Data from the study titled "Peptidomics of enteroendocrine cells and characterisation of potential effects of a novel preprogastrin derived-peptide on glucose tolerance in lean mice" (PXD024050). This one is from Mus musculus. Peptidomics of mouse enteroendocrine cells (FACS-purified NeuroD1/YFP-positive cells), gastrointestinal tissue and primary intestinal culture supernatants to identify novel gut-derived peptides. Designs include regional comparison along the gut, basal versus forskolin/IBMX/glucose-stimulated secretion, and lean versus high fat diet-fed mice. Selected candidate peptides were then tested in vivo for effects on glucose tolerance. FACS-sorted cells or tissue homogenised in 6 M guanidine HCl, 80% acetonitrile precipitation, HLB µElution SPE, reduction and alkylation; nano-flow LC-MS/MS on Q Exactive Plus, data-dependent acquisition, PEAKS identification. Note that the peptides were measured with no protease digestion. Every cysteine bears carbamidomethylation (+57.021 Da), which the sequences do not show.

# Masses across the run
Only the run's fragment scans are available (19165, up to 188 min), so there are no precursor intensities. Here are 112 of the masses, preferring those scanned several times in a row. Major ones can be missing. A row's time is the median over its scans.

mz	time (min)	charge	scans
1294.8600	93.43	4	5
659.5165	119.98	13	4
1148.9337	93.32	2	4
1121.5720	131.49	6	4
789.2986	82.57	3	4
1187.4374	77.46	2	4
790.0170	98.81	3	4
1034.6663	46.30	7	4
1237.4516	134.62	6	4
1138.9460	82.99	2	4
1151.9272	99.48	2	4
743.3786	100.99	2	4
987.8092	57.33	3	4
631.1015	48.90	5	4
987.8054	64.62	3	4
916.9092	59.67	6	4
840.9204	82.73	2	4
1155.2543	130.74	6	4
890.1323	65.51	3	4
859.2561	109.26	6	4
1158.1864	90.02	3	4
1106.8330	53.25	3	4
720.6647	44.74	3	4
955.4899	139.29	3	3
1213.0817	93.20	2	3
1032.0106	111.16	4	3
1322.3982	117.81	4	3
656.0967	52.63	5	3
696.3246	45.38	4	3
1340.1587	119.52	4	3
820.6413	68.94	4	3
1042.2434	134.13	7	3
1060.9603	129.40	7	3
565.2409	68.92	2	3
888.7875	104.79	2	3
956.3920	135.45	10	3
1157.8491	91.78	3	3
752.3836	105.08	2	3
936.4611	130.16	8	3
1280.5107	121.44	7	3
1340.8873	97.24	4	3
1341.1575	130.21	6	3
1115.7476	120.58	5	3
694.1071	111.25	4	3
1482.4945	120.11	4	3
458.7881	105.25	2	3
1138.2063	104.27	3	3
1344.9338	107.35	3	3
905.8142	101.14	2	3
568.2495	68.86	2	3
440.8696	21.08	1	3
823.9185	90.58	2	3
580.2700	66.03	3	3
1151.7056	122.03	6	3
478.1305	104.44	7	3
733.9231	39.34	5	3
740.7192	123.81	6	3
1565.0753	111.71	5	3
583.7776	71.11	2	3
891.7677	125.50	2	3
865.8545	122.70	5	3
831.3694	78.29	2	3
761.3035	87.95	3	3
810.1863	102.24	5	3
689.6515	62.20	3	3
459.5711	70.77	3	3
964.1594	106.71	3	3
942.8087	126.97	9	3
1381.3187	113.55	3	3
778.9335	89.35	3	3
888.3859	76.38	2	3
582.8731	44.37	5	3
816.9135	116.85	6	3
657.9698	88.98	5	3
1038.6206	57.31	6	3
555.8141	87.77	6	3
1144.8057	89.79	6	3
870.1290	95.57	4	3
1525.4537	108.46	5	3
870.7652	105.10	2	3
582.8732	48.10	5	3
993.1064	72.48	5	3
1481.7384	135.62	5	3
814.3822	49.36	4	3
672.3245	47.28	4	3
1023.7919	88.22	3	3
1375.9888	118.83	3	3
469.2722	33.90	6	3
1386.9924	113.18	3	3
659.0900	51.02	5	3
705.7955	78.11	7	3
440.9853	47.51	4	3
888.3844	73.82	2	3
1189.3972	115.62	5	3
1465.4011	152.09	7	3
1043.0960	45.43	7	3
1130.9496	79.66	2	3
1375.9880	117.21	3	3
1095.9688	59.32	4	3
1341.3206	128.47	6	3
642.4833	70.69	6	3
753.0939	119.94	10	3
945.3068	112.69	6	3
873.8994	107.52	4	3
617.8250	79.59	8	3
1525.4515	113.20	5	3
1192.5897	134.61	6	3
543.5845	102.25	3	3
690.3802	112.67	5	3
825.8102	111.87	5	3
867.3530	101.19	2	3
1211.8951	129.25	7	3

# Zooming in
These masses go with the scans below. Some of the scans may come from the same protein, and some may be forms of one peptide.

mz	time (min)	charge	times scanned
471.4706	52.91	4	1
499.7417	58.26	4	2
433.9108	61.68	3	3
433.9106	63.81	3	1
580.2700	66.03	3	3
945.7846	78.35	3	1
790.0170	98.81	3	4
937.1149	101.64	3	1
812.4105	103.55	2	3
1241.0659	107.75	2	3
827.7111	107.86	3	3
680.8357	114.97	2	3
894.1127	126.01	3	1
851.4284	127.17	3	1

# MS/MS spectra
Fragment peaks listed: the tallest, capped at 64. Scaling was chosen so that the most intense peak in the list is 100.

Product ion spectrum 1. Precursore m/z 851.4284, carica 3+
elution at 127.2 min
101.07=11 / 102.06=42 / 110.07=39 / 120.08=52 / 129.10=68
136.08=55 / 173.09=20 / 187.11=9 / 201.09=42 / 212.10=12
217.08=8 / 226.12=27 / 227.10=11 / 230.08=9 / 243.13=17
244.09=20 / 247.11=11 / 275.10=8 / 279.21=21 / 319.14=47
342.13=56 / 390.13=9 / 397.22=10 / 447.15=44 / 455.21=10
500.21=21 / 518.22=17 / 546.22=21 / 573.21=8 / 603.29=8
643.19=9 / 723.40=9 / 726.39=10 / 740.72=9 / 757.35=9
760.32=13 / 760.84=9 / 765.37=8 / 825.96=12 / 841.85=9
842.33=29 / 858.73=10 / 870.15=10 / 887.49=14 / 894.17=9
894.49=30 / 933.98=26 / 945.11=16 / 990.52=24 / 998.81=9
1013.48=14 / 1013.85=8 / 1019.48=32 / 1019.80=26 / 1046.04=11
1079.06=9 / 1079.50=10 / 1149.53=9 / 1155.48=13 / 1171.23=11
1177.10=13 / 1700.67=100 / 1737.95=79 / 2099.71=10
First choice: AEDQELESLSAIEAELEKVAHQL - 90%
From: Chromogranin-A (Chga, P26339)
Annotated peaks: {"y3": 397.22, "y15 2+": 825.96, "y16": 1737.95, "y17 2+": 933.98, "y18 2+": 990.52, "b2": 201.09, "b5": 573.21, "y2-NH3": 243.13, "y4-NH3 2+": 226.12, "y19-H2O 2+": 1046.04, "a2": 173.09, "Q immonium": 101.07, "E immonium": 102.06, "H immonium": 110.07}

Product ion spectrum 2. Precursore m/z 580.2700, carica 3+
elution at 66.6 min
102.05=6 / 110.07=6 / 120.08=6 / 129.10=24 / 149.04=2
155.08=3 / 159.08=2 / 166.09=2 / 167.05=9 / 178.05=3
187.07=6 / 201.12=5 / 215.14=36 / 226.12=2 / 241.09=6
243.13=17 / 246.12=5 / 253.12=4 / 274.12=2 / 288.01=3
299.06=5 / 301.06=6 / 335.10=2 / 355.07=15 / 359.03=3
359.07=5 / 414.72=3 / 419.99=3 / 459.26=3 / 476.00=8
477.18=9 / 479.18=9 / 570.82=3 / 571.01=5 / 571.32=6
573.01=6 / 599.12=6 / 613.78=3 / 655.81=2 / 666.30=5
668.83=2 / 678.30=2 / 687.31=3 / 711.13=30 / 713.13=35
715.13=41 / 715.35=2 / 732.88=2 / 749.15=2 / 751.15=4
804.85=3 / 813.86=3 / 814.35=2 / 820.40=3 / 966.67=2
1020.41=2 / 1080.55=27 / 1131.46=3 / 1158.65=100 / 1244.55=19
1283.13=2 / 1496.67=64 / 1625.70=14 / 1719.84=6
First choice: LEGEDDPDRSMKLSF - 99%
From: Chromogranin-A (Chga, P26339)
Annotated peaks: {"y1": 166.09, "y2": 253.12, "y9": 1080.55, "y11 2+": 655.81, "y13": 1496.67, "y14": 1625.70, "b2": 243.13, "b12 2+": 687.31, "y14-NH3 2+": 804.85, "b12-H2O 2+": 678.30, "a2": 215.14, "internal-PDRSMK": 715.35, "E immonium": 102.05, "F immonium": 120.08}

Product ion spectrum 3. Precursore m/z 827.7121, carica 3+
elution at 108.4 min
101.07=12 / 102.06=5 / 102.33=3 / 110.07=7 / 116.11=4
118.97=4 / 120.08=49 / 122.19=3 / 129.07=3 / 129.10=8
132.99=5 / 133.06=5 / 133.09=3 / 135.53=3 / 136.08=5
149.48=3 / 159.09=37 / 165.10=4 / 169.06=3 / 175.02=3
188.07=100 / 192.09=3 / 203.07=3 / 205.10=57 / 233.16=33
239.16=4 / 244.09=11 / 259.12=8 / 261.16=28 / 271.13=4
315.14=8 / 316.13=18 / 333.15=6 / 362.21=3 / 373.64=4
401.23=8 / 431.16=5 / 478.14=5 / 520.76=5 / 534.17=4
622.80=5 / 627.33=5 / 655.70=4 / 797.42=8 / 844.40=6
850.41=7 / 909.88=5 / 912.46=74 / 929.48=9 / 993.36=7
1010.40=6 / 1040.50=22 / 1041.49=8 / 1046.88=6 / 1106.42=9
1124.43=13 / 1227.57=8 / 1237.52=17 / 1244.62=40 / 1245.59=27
First choice: LFTDDSDSENLPFRPEGLDQW - 90%
From: Peptide YY (Pyy, Q9EPS2)
Annotated peaks: {"y1": 205.10, "y2": 333.15, "y7": 844.40, "y10": 1244.62, "y10 2+": 622.80, "b2": 261.16, "b3": 362.21, "b9": 1010.40, "b10": 1124.43, "b11": 1237.52, "y2-H2O": 315.14, "y2-NH3": 316.13, "y3-NH3": 431.16, "y10-NH3": 1227.57, "b10-H2O": 1106.42, "a2": 233.16, "internal-DS": 203.07, "internal-EN": 244.09, "internal-PFR": 401.23, "internal-PFRPE": 627.33, "Q immonium": 101.07, "E immonium": 102.06, "F immonium": 120.08, "W immonium": 159.09}

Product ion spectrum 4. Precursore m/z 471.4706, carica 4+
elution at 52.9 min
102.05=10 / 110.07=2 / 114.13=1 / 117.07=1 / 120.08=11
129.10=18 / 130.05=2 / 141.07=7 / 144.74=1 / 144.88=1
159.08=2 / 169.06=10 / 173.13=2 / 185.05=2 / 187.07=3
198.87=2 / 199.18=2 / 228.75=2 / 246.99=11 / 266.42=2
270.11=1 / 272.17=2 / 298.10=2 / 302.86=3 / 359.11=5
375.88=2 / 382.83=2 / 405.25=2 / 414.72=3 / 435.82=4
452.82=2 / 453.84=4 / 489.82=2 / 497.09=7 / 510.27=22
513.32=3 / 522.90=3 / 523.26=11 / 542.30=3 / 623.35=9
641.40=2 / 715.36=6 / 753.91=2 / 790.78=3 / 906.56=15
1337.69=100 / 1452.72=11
First choice: EGEDDPDRSMKLSFRT - 90%
From: Chromogranin-A (Chga, P26339)
Annotated peaks: {"y4": 510.27, "y5": 623.35, "y9 3+": 375.88, "y11": 1337.69, "y12": 1452.72, "y13 3+": 523.26, "b2": 187.07, "b2-H2O": 169.06, "b3-H2O": 298.10, "a1": 102.05, "a2": 159.08, "internal-PDRSMK": 715.36, "F immonium": 120.08}

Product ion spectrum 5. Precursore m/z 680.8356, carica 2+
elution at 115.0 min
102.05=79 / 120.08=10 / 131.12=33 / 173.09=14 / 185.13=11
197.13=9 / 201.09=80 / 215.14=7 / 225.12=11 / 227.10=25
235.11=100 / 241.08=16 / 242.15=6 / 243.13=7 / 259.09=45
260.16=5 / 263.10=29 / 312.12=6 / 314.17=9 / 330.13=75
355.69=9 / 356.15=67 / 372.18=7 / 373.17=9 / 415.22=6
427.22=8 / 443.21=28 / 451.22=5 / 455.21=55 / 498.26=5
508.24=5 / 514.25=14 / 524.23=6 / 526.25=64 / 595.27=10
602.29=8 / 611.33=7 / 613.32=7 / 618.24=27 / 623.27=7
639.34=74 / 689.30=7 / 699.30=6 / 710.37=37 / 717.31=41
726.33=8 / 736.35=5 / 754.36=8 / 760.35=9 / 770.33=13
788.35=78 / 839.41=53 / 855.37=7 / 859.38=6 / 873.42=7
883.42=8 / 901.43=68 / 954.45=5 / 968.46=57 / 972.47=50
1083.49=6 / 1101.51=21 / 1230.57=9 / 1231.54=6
First choice: DFPEEVAIAEEL-(-0.98) - 99%
From: Pro-glucagon (Gcg, P55095)
Annotated peaks: {"y1": 131.12, "y2": 260.16, "b2": 263.10, "b5": 618.24, "b6": 717.31, "b7": 788.35, "b8": 901.43, "b9": 972.47, "b10": 1101.51, "y2-H2O": 242.15, "b6-H2O": 699.30, "b7-H2O": 770.33, "b8-H2O": 883.42, "b10-H2O": 1083.49, "a2": 235.11, "a7": 760.35, "internal-AEE-H2O": 312.12, "internal-IAE": 314.17, "internal-AEE": 330.13, "internal-PEE": 356.15, "internal-IAEE": 443.21, "internal-PEEV": 455.21, "internal-PEEVA": 526.25, "internal-PEEVAI": 639.34, "F immonium": 120.08}

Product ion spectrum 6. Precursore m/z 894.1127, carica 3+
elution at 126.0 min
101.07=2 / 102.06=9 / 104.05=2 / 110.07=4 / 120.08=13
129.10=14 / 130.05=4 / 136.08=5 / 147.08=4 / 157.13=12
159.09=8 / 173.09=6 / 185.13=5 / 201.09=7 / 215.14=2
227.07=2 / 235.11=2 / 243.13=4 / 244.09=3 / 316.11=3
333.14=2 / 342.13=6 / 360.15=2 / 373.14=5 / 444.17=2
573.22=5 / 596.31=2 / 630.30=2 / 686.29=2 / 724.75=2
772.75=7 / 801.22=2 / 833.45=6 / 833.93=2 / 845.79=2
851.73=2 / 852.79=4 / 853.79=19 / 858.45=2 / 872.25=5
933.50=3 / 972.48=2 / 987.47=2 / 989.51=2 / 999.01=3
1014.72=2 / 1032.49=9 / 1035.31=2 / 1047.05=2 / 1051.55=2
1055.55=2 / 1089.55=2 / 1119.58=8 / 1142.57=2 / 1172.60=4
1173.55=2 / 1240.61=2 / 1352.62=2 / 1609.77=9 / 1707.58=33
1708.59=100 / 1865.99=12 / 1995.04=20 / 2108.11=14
Compared with scan 1, this peptide measures about 128.05 Da heavier. The peaks in common include scan 1's b2 and b5. Shifted by that mass: scan 1's y16 to 1865.99 (y17 here).
First choice: AEDQELESLSAIEAELEKVAHQLQ - 90%
From: Chromogranin-A (Chga, P26339)
Annotated peaks: {"y1": 147.08, "y5": 596.31, "y15 2+": 833.45, "y17": 1865.99, "y17 2+": 933.50, "y18": 1995.04, "y19": 2108.11, "y22 2+": 1240.61, "b2": 201.09, "b3": 316.11, "b4": 444.17, "b5": 573.22, "b6": 686.29, "y1-NH3": 130.05, "y2-NH3": 243.13, "y18-NH3 2+": 989.51, "a2": 173.09, "internal-EDQ": 373.14, "Q immonium": 101.07, "E immonium": 102.06, "H immonium": 110.07}

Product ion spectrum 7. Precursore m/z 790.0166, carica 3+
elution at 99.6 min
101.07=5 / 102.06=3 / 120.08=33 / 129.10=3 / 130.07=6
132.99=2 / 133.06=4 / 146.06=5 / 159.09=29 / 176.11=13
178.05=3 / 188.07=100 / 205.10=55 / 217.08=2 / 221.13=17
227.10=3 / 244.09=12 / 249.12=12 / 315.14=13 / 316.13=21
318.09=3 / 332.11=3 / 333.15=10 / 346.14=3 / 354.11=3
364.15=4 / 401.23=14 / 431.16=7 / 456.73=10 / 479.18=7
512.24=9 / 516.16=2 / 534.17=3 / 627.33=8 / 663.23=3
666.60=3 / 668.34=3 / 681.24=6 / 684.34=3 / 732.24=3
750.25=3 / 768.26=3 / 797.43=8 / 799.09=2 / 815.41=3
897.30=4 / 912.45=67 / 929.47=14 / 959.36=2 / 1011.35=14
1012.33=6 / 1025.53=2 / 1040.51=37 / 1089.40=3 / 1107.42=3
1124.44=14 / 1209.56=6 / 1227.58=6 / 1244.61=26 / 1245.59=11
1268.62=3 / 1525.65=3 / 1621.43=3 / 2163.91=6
Relative to scan 3, the neutral mass is about 113.09 Da lighter. Shared peaks include that scan's y1, y2 and y10. Shifted by that mass: that scan's b3 to 249.12 (b2 here), b9 to 897.30 (b8 here), b10 to 1011.35 (b9 here), b11 to 1124.44 (b10 here).
First choice: FTDDSDSENLPFRPEGLDQW - 99%
From: Peptide YY (Pyy, Q9EPS2)
Annotated peaks: {"y1": 205.10, "y2": 333.15, "y10": 1244.61, "b2": 249.12, "b3": 364.15, "b4": 479.18, "b6": 681.24, "b7": 768.26, "b8": 897.30, "b9": 1011.35, "b10": 1124.44, "y2-H2O": 315.14, "y2-NH3": 316.13, "y3-NH3": 431.16, "y10-NH3": 1227.58, "b3-H2O": 346.14, "b6-H2O": 663.23, "b7-H2O": 750.25, "b10-NH3": 1107.42, "a2": 221.13, "internal-TD": 217.08, "internal-PE": 227.10, "internal-EN": 244.09, "internal-DDS": 318.09, "internal-TDD": 332.11, "internal-PFR": 401.23, "internal-PEGLD": 512.24, "internal-PFRPE": 627.33, "Q immonium": 101.07, "E immonium": 102.06, "F immonium": 120.08, "W immonium": 159.09}

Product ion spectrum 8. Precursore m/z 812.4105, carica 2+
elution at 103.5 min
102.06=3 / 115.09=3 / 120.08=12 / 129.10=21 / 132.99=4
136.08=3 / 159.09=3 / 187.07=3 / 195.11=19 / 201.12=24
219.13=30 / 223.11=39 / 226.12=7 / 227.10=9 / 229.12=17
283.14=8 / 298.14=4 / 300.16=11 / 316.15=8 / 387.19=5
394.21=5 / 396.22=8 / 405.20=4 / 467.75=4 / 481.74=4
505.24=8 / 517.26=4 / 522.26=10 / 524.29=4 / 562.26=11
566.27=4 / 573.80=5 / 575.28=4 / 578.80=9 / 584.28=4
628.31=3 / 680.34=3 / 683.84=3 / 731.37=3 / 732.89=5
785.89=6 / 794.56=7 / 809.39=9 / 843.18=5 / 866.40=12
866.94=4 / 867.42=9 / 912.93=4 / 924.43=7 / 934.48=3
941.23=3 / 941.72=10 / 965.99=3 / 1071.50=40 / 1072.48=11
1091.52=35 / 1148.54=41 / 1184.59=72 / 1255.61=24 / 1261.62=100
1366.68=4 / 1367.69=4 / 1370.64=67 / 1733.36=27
First choice: KEEISLSTMELSGTV - 99%
From: Pleckstrin-2 (Plek2, Q9WV52)
Annotated peaks: {"y2": 219.13, "y9": 924.43, "y13": 1366.68, "b3": 387.19, "b7 2+": 394.21, "b10": 1148.54, "b11": 1261.62, "y2-H2O": 201.12, "b10-NH3 2+": 566.27, "E immonium": 102.06, "y13 isotope": 1367.69}

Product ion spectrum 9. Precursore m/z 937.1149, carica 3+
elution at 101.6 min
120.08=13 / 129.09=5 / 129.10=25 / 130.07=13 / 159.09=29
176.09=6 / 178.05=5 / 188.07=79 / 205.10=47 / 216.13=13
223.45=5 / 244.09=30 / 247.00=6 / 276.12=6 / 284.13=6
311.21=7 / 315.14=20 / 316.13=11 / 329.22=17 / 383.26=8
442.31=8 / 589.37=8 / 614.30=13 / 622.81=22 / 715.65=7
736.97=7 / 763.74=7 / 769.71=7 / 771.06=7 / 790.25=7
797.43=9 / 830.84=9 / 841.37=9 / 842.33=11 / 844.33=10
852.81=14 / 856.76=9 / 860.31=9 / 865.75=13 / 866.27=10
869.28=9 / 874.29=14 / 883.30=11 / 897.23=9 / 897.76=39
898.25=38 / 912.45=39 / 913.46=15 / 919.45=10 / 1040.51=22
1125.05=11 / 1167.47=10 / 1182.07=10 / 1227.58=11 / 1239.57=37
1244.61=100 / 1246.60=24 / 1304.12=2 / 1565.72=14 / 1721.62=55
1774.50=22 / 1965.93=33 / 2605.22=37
Against scan 3, this peptide measures about 328.21 Da heavier. The peaks in common include that scan's y1, y10 and y10 2+. Shifted by that mass: that scan's b2 to 589.37 (b5 here), b11 to 1565.72 (b14 here).
First choice: SKLLFTDDSDSENLPFRPEGLDQW - 90%
From: Peptide YY (Pyy, Q9EPS2)
Annotated peaks: {"y1": 205.10, "y10": 1244.61, "y10 2+": 622.81, "b2": 216.13, "b3": 329.22, "b4": 442.31, "b5": 589.37, "b14": 1565.72, "b17": 1965.93, "b20 2+": 1125.05, "b23": 2605.22, "y2-H2O": 315.14, "y2-NH3": 316.13, "y10-NH3": 1227.58, "y10-NH3 2+": 614.30, "b3-H2O": 311.21, "internal-PEG": 284.13, "F immonium": 120.08, "W immonium": 159.09}

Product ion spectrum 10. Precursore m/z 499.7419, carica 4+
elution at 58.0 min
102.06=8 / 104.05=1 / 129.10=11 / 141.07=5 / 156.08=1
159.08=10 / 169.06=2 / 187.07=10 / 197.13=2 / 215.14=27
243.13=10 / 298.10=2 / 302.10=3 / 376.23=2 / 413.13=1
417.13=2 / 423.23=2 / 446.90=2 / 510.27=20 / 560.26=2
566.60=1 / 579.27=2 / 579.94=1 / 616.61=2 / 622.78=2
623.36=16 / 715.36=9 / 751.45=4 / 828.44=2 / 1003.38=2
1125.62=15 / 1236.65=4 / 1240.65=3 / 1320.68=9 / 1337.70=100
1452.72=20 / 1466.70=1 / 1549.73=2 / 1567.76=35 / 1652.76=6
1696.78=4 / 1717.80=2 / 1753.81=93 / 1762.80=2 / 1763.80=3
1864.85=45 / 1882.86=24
Against scan 4, this peptide measures about 113.09 Da heavier. Shared peaks include that scan's y4, y5, y11 and y12.
First choice: LEGEDDPDRSMKLSFRT - 99%
From: Chromogranin-A (Chga, P26339)
Annotated peaks: {"y3": 423.23, "y4": 510.27, "y5": 623.36, "y6": 751.45, "y6 2+": 376.23, "y9": 1125.62, "y10": 1240.65, "y11": 1337.70, "y12": 1452.72, "y13": 1567.76, "y14": 1696.78, "y15": 1753.81, "y16": 1882.86, "b2": 243.13, "y1-H2O": 102.06, "y11-NH3": 1320.68, "y13-H2O": 1549.73, "y16-H2O": 1864.85, "a2": 215.14, "internal-EG-CO": 159.08, "internal-EG-H2O": 169.06, "internal-EG": 187.07, "internal-GED": 302.10, "internal-GEDD": 417.13, "internal-PDRSMK": 715.36, "M immonium": 104.05}

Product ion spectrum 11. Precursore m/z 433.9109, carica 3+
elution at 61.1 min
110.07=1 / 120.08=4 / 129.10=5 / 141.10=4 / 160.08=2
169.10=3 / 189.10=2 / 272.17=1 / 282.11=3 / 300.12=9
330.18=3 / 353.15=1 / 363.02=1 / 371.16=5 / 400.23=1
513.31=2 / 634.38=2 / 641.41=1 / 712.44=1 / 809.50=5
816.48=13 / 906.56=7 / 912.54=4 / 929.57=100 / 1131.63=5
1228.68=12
First choice: APPHSLPVTGAPR - 90%
From: Ras-associating and dilute domain-containing protein (Radil, Q69Z89)
Annotated peaks: {"y2": 272.17, "y4": 400.23, "y11": 1131.63, "y12": 1228.68, "b2": 169.10, "a2": 141.10, "H immonium": 110.07}

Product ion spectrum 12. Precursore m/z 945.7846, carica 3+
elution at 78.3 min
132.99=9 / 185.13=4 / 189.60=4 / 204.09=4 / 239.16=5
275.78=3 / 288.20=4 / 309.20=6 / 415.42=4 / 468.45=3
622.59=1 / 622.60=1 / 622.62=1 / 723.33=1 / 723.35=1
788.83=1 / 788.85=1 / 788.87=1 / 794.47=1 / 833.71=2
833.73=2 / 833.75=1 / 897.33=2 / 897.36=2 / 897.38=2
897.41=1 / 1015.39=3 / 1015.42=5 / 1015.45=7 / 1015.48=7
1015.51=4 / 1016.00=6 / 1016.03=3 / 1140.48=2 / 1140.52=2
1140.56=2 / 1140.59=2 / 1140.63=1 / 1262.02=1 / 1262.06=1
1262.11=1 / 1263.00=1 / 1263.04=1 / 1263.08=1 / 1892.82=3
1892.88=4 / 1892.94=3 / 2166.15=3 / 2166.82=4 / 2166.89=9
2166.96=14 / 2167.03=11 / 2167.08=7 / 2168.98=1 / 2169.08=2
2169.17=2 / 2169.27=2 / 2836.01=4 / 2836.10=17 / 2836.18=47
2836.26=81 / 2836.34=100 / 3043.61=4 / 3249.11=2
First choice: ILLDYM(+15.99)TFRGPFCRENHIENFF - 60%
From: Olfactory receptor (Or10ad1b, A0A2I3BRI6), if the peptide is right
Annotated peaks: {"b16 2+": 1015.48, "b17": 2167.03, "b18 2+": 1140.56, "b20 2+": 1262.11}

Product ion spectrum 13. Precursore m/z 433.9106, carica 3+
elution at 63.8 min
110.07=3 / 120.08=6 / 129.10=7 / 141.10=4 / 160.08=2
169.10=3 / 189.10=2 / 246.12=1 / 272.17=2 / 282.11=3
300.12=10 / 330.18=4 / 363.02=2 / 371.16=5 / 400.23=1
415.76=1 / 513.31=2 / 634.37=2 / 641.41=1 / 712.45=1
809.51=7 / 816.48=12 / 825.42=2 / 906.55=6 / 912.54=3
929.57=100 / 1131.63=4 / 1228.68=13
Same precursor as scan 11, but 3 min later. Shared peaks include that scan's b2, y2, y4, y11 and y12.
First choice: APPHSLPVTGAPR - 90%
From: Ras-associating and dilute domain-containing protein (Radil, Q69Z89)
Annotated peaks: {"y2": 272.17, "y4": 400.23, "y11": 1131.63, "y12": 1228.68, "b2": 169.10, "a2": 141.10, "H immonium": 110.07}

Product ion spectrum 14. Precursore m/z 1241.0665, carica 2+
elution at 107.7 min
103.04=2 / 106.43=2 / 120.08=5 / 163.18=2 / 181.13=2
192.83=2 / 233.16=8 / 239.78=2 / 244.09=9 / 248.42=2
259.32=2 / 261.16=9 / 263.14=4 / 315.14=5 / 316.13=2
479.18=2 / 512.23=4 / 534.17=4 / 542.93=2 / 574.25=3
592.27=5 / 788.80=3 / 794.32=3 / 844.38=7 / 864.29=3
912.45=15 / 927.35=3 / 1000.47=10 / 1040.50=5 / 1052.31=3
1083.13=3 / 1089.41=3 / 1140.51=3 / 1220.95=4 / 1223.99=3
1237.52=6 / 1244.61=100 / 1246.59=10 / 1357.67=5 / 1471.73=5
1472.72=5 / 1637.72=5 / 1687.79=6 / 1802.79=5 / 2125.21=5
The same neutral mass as scan 3, in a different charge state. The peaks in common include scan 3's b2, b11, y7 and y10.
First choice: LFTDDSDSENLPFRPEGLDQW - 90%
From: Peptide YY (Pyy, Q9EPS2)
Annotated peaks: {"y7": 844.38, "y8": 1000.47, "y10": 1244.61, "y11": 1357.67, "y12": 1471.73, "y14": 1687.79, "b2": 261.16, "b5": 592.27, "b7": 794.32, "b11": 1237.52, "b14": 1637.72, "y2-H2O": 315.14, "y2-NH3": 316.13, "b5-H2O": 574.25, "a2": 233.16, "internal-EN": 244.09, "internal-FTDD": 479.18, "internal-PEGLD": 512.23, "F immonium": 120.08}

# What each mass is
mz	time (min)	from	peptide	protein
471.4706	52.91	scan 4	EGEDDPDRSMKLSFRT	Chga
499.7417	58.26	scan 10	LEGEDDPDRSMKLSFRT	Chga
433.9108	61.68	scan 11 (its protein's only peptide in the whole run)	APPHSLPVTGAPR	Radil (rests on one peptide)
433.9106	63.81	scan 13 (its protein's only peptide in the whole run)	APPHSLPVTGAPR	Radil (rests on one peptide)
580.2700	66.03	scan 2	LEGEDDPDRSMKLSF	Chga
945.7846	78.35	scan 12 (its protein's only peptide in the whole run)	ILLDYM(+15.99)TFRGPFCRENHIENFF (uncertain)	Or10ad1b, if the peptide is right (rests on one peptide)
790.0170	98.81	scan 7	FTDDSDSENLPFRPEGLDQW	Pyy
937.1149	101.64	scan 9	SKLLFTDDSDSENLPFRPEGLDQW	Pyy
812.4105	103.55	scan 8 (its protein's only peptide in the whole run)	KEEISLSTMELSGTV	Plek2 (rests on one peptide)
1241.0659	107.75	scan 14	LFTDDSDSENLPFRPEGLDQW	Pyy
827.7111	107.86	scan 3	LFTDDSDSENLPFRPEGLDQW	Pyy
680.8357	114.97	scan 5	DFPEEVAIAEEL-(-0.98)	Gcg
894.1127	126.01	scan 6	AEDQELESLSAIEAELEKVAHQLQ	Chga
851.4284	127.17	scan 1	AEDQELESLSAIEAELEKVAHQL	Chga

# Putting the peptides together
- Scans 1, 2, 4, 6 and 10: 5 peptides of Chromogranin-A (Chga, P26339). These scans cover residues 374-390 and 435-458 of its 463 residues.
- Scans 3, 7, 9 and 14: 3 peptides of Peptide YY (Pyy, Q9EPS2). These scans cover residues 75-98 of its 98 residues.